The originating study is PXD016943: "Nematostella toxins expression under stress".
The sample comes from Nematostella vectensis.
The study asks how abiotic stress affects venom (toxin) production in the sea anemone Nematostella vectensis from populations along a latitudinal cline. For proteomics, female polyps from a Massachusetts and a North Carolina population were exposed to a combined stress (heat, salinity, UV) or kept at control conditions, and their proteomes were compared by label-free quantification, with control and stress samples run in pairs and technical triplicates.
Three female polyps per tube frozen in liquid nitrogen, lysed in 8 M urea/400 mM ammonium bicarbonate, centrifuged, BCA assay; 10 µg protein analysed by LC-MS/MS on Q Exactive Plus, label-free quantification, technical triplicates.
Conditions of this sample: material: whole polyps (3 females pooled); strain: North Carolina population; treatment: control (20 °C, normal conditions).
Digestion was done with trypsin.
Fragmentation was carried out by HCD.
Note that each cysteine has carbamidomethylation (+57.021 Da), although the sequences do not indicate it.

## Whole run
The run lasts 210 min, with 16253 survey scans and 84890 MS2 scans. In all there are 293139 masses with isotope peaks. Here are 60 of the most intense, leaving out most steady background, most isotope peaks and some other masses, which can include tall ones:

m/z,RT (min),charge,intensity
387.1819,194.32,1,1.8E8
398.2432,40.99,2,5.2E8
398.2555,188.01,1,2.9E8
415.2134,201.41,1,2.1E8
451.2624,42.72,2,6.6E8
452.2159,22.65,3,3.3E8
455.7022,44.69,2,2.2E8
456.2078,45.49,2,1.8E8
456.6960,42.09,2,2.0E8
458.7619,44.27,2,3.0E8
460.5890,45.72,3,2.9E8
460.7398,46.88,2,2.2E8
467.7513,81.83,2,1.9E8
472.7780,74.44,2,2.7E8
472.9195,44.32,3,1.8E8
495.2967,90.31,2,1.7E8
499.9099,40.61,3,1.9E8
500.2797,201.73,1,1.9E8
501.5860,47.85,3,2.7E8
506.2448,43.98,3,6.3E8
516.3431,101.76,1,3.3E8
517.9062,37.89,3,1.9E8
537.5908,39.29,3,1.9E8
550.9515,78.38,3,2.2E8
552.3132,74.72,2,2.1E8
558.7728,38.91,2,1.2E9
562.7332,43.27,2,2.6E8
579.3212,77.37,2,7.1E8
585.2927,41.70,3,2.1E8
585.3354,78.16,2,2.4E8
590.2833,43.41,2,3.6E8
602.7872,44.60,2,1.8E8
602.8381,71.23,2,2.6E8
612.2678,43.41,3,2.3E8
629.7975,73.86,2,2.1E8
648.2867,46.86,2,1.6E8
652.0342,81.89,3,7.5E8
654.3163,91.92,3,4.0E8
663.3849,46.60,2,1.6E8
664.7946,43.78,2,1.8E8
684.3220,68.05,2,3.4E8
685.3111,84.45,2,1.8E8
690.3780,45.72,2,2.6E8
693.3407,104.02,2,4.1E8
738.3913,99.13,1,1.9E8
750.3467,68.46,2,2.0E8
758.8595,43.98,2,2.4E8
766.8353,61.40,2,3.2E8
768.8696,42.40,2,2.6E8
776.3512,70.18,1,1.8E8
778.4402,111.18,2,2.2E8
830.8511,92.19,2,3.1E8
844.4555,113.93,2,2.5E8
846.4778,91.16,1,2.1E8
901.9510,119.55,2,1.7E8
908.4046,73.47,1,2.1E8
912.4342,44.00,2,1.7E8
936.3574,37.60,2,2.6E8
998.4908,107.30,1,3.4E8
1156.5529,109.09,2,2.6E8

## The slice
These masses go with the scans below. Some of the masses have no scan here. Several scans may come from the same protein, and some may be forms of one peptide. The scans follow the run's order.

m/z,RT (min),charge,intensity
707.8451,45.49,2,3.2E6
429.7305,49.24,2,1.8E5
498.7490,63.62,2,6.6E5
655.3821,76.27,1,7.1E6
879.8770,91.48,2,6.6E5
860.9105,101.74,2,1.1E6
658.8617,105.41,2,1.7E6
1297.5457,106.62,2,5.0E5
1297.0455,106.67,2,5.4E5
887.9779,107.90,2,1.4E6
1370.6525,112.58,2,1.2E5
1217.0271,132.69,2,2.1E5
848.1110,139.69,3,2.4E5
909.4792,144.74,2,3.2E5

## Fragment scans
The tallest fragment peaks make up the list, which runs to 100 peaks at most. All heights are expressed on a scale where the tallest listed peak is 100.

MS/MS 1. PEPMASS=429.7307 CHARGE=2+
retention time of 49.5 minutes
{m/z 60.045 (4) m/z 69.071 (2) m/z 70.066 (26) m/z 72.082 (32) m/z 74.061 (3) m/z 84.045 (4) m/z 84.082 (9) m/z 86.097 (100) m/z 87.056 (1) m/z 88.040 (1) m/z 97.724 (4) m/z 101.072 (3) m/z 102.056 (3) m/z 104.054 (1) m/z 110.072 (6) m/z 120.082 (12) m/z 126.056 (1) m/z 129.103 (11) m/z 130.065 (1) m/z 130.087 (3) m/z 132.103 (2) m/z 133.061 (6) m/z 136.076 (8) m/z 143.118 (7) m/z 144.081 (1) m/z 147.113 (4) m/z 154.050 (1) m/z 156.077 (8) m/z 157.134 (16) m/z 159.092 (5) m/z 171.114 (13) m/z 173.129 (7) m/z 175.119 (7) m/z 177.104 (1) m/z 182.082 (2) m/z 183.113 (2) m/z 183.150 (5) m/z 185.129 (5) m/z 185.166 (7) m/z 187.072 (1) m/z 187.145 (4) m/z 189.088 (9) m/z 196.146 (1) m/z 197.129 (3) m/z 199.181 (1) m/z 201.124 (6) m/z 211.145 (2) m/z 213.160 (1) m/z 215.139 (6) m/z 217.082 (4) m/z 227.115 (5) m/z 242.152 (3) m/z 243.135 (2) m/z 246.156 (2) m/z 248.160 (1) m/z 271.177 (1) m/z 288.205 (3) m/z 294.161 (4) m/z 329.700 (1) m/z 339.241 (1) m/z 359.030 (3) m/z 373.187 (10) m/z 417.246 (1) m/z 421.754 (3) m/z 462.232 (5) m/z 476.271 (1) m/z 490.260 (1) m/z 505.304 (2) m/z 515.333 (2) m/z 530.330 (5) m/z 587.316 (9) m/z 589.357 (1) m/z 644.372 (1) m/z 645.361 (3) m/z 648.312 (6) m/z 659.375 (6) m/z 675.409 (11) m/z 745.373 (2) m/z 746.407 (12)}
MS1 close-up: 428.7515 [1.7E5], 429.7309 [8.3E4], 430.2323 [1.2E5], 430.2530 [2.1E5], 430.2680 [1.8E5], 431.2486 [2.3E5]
Plausible peptides:
1. LPWSEAR (0.55)
Source protein: Macrophage mannose receptor 1-like (NEMVEDRAFT_v1g196785, A7RGD7), if the peptide is right
Explained peaks: 60.045: immonium S; 70.066: immonium P; 84.045: immonium E-H2O; 86.097: immonium L/I; 102.056: immonium E; 159.092: immonium W; 175.119: y1; 183.150: a2; 211.145: b2; 246.156: y2; 373.187: y6 2+; 462.232: y4; 648.312: y5; 745.373: y6

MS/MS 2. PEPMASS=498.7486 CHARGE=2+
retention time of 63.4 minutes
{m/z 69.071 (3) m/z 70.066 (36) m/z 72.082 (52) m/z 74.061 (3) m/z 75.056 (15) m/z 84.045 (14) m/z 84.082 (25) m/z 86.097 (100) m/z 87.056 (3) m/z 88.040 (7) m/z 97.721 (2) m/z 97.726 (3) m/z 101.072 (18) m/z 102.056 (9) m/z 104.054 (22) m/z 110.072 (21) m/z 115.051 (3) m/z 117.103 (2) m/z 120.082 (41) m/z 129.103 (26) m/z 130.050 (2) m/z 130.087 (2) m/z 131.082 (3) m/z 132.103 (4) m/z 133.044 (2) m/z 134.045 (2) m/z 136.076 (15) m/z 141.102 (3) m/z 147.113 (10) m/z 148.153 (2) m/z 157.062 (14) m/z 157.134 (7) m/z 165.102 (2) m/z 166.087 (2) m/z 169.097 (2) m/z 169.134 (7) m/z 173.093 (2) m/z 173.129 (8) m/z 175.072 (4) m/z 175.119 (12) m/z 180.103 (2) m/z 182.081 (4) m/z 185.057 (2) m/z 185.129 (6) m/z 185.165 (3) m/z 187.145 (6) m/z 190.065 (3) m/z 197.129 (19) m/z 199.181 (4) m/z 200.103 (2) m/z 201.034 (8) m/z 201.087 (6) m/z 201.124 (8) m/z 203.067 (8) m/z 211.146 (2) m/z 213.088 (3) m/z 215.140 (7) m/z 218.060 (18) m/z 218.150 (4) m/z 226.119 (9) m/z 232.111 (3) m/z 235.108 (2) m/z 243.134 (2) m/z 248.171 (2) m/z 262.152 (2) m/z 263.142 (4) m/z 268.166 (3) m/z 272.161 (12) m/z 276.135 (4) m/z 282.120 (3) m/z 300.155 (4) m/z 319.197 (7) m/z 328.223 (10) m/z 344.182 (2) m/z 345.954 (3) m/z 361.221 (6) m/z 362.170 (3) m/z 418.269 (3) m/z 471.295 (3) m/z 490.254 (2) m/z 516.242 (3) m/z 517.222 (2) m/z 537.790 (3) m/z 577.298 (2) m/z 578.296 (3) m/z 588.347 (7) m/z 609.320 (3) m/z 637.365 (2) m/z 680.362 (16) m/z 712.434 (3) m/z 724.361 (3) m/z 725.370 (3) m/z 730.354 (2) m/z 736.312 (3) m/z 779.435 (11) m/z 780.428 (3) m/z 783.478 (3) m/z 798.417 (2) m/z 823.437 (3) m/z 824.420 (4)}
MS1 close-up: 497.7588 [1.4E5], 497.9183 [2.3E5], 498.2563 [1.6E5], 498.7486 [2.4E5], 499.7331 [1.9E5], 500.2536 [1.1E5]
Plausible peptides:
1. GCVFDVTAK (0.85)
Source protein: Macrophage mannose receptor 1-like (NEMVEDRAFT_v1g196785, A7RGD7)
Explained peaks: 72.082: immonium V; 74.061: immonium T; 84.082: immonium K-NH3; 88.040: immonium D; 120.082: immonium F; 129.103: y1-H2O; 130.087: y1-NH3; 133.044: immonium C(cam); 147.113: y1; 190.065: a2; 201.124: y2-NH3; 218.060: b2; 218.150: y2; 272.161: int. VTA; 319.197: y3; 362.170: int. VFD; 418.269: y4; 680.362: y6; 779.435: y7

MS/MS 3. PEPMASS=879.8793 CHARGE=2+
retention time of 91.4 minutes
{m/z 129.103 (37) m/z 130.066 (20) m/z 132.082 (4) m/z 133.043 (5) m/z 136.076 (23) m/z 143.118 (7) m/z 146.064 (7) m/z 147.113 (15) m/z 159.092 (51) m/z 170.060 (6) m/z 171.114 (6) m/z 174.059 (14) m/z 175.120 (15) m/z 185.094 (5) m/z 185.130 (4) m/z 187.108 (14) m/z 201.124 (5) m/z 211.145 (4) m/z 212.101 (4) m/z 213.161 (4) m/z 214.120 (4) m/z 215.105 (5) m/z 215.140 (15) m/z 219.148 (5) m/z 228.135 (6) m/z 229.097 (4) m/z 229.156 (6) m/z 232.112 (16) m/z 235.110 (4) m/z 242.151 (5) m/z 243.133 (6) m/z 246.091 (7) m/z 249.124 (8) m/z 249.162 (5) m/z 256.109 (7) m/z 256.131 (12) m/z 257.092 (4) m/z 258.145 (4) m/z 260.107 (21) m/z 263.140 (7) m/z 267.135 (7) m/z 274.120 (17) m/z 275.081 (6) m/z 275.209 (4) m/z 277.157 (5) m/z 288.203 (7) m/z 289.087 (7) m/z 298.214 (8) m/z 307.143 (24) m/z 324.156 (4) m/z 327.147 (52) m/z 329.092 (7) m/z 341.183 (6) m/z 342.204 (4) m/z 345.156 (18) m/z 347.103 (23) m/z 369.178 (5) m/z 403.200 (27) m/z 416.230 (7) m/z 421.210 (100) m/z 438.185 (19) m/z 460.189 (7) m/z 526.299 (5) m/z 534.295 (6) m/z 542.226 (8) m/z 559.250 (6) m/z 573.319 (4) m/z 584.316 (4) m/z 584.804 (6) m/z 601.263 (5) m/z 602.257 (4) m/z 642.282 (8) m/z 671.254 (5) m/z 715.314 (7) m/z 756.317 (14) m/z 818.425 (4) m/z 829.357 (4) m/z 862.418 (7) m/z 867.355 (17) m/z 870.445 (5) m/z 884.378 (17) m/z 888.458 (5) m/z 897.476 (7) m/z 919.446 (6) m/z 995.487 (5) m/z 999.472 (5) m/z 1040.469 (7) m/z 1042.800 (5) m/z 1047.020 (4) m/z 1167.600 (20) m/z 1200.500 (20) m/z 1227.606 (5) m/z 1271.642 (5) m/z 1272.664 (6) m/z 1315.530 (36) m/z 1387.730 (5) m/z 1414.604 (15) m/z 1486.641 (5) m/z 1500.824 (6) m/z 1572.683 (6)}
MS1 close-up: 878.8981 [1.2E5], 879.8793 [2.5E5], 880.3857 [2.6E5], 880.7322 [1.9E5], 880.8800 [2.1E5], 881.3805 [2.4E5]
Plausible peptides:
1. WSAVDCGVQNGFMCK (0.99)
Source protein: Macrophage mannose receptor 1-like (NEMVEDRAFT_v1g196785, A7RGD7)
Explained peaks: 129.103: y1-H2O; 133.043: immonium C(cam); 147.113: y1; 159.092: immonium W; 256.109: b2-H2O; 258.145: int. SAV; 274.120: b2; 307.143: y2; 327.147: b3-H2O; 345.156: b3; 438.185: y3; 559.250: b5; 642.282: y5; 756.317: y6; 867.355: y7-NH3; 884.378: y7; 1040.469: y9; 1200.500: y10; 1315.530: y11; 1414.604: y12

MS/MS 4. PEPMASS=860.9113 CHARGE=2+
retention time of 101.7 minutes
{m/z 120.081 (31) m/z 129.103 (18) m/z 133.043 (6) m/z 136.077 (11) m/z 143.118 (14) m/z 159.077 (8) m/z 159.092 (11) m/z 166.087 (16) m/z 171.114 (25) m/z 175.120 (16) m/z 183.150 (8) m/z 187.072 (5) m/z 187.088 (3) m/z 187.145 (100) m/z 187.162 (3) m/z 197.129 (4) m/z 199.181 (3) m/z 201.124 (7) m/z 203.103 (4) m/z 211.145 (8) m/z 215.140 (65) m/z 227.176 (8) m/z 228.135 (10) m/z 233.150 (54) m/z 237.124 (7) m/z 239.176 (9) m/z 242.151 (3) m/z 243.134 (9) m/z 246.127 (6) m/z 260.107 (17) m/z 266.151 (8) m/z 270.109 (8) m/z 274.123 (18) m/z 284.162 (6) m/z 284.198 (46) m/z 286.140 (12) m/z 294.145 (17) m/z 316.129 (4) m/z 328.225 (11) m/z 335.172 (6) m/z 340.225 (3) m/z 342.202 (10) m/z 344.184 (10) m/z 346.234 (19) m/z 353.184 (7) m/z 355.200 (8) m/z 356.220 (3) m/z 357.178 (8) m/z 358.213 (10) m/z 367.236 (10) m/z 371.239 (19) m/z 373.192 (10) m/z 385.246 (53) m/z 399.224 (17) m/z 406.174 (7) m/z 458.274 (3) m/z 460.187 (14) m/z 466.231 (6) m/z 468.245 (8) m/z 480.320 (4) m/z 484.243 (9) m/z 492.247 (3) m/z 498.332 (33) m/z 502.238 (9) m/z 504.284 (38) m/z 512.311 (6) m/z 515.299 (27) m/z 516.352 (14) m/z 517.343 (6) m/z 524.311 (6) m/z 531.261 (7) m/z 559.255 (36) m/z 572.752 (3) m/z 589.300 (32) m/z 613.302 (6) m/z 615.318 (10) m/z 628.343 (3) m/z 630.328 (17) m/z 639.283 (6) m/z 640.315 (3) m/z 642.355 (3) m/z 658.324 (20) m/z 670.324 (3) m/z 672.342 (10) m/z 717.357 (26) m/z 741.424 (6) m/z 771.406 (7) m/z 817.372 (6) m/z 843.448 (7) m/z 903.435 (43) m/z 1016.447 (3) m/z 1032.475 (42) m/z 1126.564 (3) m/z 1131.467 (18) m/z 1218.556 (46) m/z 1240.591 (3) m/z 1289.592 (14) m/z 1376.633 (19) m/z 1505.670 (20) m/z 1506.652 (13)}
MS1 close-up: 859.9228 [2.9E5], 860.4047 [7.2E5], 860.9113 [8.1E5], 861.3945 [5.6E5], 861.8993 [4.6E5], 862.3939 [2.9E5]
Plausible peptides:
1. TIESAWEWSDGSPVR isolated at M+1 (0.99)
Source protein: Macrophage mannose receptor 1-like (NEMVEDRAFT_v1g196785, A7RGD7)
Explained peaks: 159.092: immonium W; 175.120: y1; 187.145: a2; 197.129: b2-H2O; 215.140: b2; 266.151: int. SPV-H2O; 284.162: int. SPV; 344.184: b3; 371.239: y3; 458.274: y4; 484.243: b5-H2O; 515.299: y5; 613.302: y6-NH3; 630.328: y6; 670.324: b6-H2O; 717.357: y7; 817.372: b7; 903.435: y8; 1032.475: y9; 1218.556: y10; 1289.592: y11; 1376.633: y12; 1505.670: y13

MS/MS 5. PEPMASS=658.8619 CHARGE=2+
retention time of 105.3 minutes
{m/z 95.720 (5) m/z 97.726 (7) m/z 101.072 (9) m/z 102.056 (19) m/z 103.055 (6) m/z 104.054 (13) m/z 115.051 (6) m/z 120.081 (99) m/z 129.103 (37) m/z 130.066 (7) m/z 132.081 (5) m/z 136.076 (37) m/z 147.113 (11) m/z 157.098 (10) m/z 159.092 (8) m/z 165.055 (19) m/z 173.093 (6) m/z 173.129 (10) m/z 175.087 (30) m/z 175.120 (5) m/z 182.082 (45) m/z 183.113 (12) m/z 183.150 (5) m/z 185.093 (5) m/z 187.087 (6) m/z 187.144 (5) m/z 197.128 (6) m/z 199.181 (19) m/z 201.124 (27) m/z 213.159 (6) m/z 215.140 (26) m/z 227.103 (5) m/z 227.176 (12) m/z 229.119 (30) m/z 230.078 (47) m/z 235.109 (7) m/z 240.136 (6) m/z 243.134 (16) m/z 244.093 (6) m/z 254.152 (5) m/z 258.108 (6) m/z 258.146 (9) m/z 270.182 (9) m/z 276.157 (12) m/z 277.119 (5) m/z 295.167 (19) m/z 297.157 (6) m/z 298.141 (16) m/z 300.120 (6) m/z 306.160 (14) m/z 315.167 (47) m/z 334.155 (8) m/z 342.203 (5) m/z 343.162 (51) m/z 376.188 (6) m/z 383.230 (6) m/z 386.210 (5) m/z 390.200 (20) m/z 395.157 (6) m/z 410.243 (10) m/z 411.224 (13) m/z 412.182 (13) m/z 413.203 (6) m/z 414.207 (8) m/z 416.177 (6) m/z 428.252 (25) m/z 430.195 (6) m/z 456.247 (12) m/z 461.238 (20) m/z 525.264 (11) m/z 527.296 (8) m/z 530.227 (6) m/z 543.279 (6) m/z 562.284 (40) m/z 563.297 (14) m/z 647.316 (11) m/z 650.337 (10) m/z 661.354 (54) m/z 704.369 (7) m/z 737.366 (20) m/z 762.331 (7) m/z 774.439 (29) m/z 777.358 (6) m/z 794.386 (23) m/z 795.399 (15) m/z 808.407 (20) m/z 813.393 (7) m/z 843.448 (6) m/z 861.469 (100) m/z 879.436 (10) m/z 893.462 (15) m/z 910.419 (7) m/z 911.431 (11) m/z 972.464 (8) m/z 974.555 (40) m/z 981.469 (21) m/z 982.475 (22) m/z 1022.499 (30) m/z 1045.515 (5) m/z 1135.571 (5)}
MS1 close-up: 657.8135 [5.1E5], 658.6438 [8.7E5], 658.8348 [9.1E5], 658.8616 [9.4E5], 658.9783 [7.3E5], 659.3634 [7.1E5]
Plausible peptides:
1. GGDLLSIVTANEK (0.99)
Source protein: Macrophage mannose receptor 1-like (NEMVEDRAFT_v1g196785, A7RGD7)
Explained peaks: 102.056: immonium E; 115.051: b2; 129.103: y1-H2O; 147.113: y1; 230.078: b3; 258.146: y2-H2O; 276.157: y2; 315.167: a4; 342.203: int. DLL; 343.162: b4; 390.200: y3; 416.177: int. TANE; 428.252: a5; 456.247: b5; 461.238: y4; 525.264: b6-H2O; 543.279: b6; 562.284: y5; 661.354: y6; 774.439: y7; 861.469: y8; 974.555: y9

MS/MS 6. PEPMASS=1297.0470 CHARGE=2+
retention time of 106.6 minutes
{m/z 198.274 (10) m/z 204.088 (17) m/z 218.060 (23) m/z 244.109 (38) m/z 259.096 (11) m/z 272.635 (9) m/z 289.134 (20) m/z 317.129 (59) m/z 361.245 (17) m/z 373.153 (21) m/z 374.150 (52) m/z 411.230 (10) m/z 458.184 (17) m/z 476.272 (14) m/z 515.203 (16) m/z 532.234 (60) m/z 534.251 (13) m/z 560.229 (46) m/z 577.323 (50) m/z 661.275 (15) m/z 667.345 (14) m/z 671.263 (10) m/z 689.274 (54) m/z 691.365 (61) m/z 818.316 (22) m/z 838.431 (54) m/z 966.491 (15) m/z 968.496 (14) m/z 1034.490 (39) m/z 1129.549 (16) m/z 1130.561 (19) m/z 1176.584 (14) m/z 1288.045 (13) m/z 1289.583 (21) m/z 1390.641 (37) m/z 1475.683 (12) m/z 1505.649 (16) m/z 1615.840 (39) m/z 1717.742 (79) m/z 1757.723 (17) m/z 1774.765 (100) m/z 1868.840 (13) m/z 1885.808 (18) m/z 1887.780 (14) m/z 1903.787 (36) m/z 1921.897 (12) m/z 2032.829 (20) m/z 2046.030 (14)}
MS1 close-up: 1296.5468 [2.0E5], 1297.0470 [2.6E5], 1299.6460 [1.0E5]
Plausible peptides:
1. CGVGWEEGPDDTCYQFNTDTLK isolated at M+1 (0.99)
Source protein: Macrophage mannose receptor 1-like (NEMVEDRAFT_v1g196785, A7RGD7)
Explained peaks: 218.060: b2; 244.109: int. GW; 289.134: a3; 317.129: b3; 361.245: y3; 373.153: int. GWE; 374.150: b4; 476.272: y4; 532.234: a5; 560.229: b5; 577.323: y5; 661.275: a6; 671.263: b6-H2O; 689.274: b6; 691.365: y6; 818.316: b7; 838.431: y7; 966.491: y8; 1129.549: y9; 1130.561: y9 isotope; 1289.583: y10; 1390.641: y11; 1505.649: y12; 1717.742: y14; 1757.723: y15-NH3; 1774.765: y15; 1885.808: y16-H2O; 1903.787: y16; 2032.829: y17

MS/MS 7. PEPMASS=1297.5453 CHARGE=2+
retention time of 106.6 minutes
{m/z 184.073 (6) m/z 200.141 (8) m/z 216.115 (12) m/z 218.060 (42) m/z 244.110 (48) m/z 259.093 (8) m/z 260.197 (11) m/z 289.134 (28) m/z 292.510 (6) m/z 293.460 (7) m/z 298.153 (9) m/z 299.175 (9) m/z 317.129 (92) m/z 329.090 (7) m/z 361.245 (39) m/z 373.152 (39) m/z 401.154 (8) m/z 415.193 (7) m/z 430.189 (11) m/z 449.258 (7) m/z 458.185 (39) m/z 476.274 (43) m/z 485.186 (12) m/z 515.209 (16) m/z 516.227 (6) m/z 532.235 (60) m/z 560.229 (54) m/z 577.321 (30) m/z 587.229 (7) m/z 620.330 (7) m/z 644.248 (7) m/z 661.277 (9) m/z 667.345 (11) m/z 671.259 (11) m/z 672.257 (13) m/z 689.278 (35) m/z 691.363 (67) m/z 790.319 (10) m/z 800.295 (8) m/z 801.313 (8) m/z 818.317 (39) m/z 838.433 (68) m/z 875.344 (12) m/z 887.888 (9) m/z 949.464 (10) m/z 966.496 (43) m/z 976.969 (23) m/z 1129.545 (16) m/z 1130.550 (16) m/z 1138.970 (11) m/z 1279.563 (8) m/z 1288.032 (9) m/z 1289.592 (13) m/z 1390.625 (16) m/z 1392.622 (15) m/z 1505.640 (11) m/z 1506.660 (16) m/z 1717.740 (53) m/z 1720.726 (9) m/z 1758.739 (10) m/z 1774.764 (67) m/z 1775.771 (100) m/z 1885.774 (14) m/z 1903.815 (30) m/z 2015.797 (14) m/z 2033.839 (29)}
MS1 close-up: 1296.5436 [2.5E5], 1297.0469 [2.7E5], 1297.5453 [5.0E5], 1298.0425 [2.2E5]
Plausible peptides:
1. CGVGWEEGPDDTCYQFNTDTLK isolated at M+2 (0.99)
Source protein: Macrophage mannose receptor 1-like (NEMVEDRAFT_v1g196785, A7RGD7)
Explained peaks: 216.115: int. GW-CO; 218.060: b2; 244.110: int. GW; 259.093: int. EE; 260.197: y2; 289.134: a3; 317.129: b3; 361.245: y3; 373.152: int. GWE; 476.274: y4; 532.235: a5; 560.229: b5; 577.321: y5; 661.277: a6; 671.259: b6-H2O; 672.257: b6-H2O isotope; 689.278: b6; 691.363: y6; 790.319: a7; 818.317: b7; 838.433: y7; 875.344: b8; 887.888: y15 2+; 949.464: y8-NH3; 966.496: y8; 1129.545: y9; 1130.550: y9 isotope; 1288.032: parent-NH3 2+; 1289.592: y10; 1390.625: y11; 1717.740: y14; 1774.764: y15; 1775.771: y15 isotope; 1903.815: y16

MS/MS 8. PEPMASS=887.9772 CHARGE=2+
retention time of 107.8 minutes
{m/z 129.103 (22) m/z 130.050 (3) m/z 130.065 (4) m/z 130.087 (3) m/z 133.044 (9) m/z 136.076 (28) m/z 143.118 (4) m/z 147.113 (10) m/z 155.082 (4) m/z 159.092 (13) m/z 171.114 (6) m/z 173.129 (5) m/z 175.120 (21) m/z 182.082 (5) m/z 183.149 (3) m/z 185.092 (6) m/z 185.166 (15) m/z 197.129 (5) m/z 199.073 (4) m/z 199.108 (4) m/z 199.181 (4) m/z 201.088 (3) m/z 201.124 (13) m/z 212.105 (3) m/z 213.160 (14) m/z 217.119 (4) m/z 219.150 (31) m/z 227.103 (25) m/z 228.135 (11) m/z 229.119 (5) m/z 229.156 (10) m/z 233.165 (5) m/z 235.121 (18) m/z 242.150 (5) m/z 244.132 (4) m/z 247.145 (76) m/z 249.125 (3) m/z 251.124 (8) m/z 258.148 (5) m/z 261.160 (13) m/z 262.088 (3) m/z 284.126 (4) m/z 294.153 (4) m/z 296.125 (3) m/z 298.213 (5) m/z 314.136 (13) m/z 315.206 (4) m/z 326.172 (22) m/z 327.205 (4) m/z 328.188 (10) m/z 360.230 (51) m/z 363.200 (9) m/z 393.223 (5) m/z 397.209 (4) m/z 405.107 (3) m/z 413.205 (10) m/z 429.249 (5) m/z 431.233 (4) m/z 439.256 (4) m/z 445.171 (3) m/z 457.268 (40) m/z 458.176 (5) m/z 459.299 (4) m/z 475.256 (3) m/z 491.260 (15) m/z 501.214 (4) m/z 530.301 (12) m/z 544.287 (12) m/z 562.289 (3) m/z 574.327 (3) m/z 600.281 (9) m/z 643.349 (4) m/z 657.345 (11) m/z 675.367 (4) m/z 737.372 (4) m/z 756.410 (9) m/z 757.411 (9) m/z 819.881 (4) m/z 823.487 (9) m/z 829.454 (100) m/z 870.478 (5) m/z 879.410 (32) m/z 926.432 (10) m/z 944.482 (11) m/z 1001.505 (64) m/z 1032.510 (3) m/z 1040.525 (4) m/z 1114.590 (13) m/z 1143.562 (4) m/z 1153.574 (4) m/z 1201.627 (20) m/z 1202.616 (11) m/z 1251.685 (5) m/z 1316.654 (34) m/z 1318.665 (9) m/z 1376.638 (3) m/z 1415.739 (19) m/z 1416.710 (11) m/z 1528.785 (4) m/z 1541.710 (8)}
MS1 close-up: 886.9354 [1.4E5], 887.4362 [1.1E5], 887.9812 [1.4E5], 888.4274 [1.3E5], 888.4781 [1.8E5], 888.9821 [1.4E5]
Plausible peptides:
1. VFLVDSIGDPQLQTSR (0.99)
Source protein: Macrophage mannose receptor 1-like (NEMVEDRAFT_v1g196785, A7RGD7)
Explained peaks: 143.118: int. IG-CO; 171.114: int. IG; 173.129: int. SI-CO; 175.120: y1; 185.166: int. LV-CO; 201.124: int. SI; 213.160: int. LV; 219.150: a2; 233.165: int. FL-CO; 242.150: int. QL; 247.145: b2; 258.148: int. SIG; 261.160: int. FL; 328.188: int. LVD; 360.230: b3; 363.200: y3; 459.299: b4; 475.256: int. FLVD; 491.260: y4; 574.327: b5; 643.349: b6-H2O; 829.454: y7; 944.482: y8; 1001.505: y9; 1114.590: y10; 1201.627: y11; 1316.654: y12

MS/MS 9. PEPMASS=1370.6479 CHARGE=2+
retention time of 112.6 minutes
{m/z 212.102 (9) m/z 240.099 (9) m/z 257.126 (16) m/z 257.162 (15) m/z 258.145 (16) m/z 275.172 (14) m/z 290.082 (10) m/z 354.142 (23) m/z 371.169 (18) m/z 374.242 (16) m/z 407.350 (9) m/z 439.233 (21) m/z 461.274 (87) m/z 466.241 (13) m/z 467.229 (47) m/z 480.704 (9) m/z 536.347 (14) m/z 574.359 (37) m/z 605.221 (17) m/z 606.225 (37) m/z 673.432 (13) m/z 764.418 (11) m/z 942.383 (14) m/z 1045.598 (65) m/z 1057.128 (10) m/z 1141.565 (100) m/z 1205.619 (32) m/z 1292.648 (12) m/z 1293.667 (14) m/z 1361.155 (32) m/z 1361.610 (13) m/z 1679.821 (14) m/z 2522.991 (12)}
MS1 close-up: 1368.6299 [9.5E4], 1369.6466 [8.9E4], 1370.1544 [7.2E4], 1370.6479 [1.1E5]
Plausible peptides:
1. QQNICEWTSDALSCPSSTVISVQK isolated at M+2 (0.90)
Source protein: Macrophage mannose receptor 1-like (NEMVEDRAFT_v1g196785, A7RGD7)
Explained peaks: 240.099: b2-NH3; 257.126: b2; 257.162: y2-H2O; 258.145: y2-NH3; 275.172: y2; 290.082: int. CE; 354.142: b3-NH3; 371.169: b3; 374.242: y3; 461.274: y4; 466.241: b4-H2O; 467.229: b4-NH3; 574.359: y5; 673.432: y6; 942.383: b7-NH3; 1045.598: y10; 1205.619: y11; 1292.648: y12; 1361.155: parent-NH3 2+

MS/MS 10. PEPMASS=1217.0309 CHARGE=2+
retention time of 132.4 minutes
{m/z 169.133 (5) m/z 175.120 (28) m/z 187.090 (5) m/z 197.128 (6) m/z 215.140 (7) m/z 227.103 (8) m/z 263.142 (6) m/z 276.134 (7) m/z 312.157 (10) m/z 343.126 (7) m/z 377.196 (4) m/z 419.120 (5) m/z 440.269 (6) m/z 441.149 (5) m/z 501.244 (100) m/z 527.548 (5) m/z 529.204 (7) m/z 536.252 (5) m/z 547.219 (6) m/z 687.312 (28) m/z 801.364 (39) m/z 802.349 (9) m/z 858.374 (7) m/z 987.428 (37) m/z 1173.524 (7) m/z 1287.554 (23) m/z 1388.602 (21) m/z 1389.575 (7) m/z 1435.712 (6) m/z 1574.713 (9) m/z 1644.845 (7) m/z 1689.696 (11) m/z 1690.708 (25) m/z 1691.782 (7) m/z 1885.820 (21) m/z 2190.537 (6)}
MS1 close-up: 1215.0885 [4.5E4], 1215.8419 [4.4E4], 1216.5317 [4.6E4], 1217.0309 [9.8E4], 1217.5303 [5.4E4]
Plausible peptides:
1. WTDGSPVDWTNWWNGEPNDR isolated at M+1 (0.99)
Source protein: Macrophage mannose receptor 1-like (NEMVEDRAFT_v1g196785, A7RGD7)
Explained peaks: 169.133: int. PV-CO; 175.120: y1; 197.128: int. PV; 227.103: int. EP; 312.157: int. PVD; 501.244: y4; 529.204: b5-H2O; 547.219: b5; 687.312: y6; 801.364: y7; 858.374: b8; 987.428: y8; 1173.524: y9; 1287.554: y10; 1388.602: y11; 1689.696: y13; 1690.708: y13 isotope; 1885.820: y15

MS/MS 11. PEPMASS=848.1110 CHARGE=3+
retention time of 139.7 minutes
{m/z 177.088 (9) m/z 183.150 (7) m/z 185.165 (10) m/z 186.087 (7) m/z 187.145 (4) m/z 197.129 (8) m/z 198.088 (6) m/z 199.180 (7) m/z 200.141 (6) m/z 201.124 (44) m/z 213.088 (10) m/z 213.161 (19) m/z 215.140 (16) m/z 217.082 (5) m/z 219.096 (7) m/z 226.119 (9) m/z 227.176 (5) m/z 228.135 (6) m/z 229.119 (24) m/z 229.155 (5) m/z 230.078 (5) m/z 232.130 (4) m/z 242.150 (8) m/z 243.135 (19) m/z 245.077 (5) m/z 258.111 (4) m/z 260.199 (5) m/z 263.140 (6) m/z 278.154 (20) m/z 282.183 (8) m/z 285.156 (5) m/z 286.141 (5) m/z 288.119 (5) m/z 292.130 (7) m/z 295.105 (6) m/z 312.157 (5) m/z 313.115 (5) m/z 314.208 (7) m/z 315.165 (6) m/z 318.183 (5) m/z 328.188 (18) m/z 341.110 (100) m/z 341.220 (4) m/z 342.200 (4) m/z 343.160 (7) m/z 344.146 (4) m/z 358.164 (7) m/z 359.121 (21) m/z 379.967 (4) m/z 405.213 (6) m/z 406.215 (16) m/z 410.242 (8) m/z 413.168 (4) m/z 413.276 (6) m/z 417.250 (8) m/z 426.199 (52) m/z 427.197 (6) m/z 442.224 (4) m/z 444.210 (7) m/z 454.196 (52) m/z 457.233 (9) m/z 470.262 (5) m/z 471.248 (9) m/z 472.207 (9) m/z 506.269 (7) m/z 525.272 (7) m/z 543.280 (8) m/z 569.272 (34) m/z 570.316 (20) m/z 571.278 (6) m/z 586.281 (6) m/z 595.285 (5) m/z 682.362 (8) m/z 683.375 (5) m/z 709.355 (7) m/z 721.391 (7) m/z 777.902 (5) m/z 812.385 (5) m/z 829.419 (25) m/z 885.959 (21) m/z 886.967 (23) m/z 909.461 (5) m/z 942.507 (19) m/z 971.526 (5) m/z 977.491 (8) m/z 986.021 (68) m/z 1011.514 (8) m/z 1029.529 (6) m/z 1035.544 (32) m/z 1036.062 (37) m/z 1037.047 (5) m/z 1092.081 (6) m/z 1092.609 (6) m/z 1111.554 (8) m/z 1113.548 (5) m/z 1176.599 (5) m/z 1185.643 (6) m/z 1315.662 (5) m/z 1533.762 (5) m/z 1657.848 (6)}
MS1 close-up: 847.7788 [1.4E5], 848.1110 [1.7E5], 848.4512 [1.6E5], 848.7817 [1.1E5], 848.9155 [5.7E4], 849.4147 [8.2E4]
Plausible peptides:
1. EGGDLVSILSQQEKDFLIYQMK isolated at M+1 (0.99)
Source protein: Macrophage mannose receptor 1-like (NEMVEDRAFT_v1g196785, A7RGD7)
Explained peaks: 230.078: int. GGD; 278.154: y2; 286.141: int. GDL; 314.208: int. SIL; 328.188: int. DLV; 341.110: b4-H2O; 343.160: int. GGDL; 359.121: b4; 405.213: int. IYQ; 406.215: y3; 413.276: int. LVSI; 444.210: a5; 454.196: b5-H2O; 472.207: b5; 543.280: a6; 569.272: y4; 571.278: b6; 682.362: y5; 829.419: y13 2+; 885.959: y14 2+; 942.507: y7; 977.491: y16-NH3 2+; 986.021: y16 2+; 1035.544: y17 2+; 1092.081: y18 2+; 1185.643: y9; 1657.848: y13

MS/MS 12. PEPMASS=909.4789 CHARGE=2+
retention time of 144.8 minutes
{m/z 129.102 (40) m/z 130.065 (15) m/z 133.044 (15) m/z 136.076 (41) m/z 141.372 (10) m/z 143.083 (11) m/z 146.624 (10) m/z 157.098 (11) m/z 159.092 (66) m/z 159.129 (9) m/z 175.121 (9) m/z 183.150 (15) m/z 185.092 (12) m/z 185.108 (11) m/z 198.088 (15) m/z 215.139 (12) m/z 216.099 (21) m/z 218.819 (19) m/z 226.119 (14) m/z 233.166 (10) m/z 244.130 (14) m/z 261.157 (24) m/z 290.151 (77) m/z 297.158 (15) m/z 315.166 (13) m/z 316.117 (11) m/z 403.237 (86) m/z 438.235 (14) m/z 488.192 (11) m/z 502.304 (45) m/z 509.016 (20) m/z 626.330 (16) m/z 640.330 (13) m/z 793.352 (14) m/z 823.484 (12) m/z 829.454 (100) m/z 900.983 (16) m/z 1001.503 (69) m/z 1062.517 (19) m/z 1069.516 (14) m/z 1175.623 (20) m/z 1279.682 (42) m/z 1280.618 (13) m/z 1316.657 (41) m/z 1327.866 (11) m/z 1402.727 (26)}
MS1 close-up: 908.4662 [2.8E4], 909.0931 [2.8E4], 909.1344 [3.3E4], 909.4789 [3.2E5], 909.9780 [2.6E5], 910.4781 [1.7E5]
Plausible peptides:
1. (+43.01)-VFLVDSIGDPQLQTSR (0.40)
Source protein: Macrophage mannose receptor 1-like (NEMVEDRAFT_v1g196785, A7RGD7), if the peptide is right
Explained peaks: 143.083: b1; 175.121: y1; 290.151: b2; 403.237: b3; 502.304: b4; 829.454: y7; 1001.503: y9; 1316.657: y12

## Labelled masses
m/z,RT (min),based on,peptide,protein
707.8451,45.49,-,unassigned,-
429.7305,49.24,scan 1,LPWSEAR (uncertain),"Macrophage mannose receptor 1-like (A7RGD7), if the peptide is right"
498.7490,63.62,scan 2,GCVFDVTAK,Macrophage mannose receptor 1-like (A7RGD7)
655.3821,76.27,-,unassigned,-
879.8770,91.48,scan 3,WSAVDCGVQNGFMCK,Macrophage mannose receptor 1-like (A7RGD7)
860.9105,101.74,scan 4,TIESAWEWSDGSPVR isolated at M+1,Macrophage mannose receptor 1-like (A7RGD7)
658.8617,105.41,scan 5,GGDLLSIVTANEK,Macrophage mannose receptor 1-like (A7RGD7)
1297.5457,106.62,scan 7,CGVGWEEGPDDTCYQFNTDTLK isolated at M+2,Macrophage mannose receptor 1-like (A7RGD7)
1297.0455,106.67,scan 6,CGVGWEEGPDDTCYQFNTDTLK isolated at M+1,Macrophage mannose receptor 1-like (A7RGD7)
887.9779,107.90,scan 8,VFLVDSIGDPQLQTSR,Macrophage mannose receptor 1-like (A7RGD7)
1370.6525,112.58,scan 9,QQNICEWTSDALSCPSSTVISVQK isolated at M+2,Macrophage mannose receptor 1-like (A7RGD7)
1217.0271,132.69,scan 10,WTDGSPVDWTNWWNGEPNDR isolated at M+1,Macrophage mannose receptor 1-like (A7RGD7)
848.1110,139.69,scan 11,EGGDLVSILSQQEKDFLIYQMK isolated at M+1,Macrophage mannose receptor 1-like (A7RGD7)
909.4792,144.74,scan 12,(+43.01)-VFLVDSIGDPQLQTSR (only a guess),"Macrophage mannose receptor 1-like (A7RGD7), if the peptide is right"

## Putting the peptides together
- Scans 2, 3, 4, 5, 6, 7, 8, 9, 10 and 11: 9 peptides of Macrophage mannose receptor 1-like (NEMVEDRAFT_v1g196785, A7RGD7). These scans cover residues 609-630, 643-655, 811-826, 1011-1025, 1089-1112, 1130-1138, 1263-1282, 1758-1772 and 1820-1841 of its 2761 residues. Scans 1 and 12 may belong here too.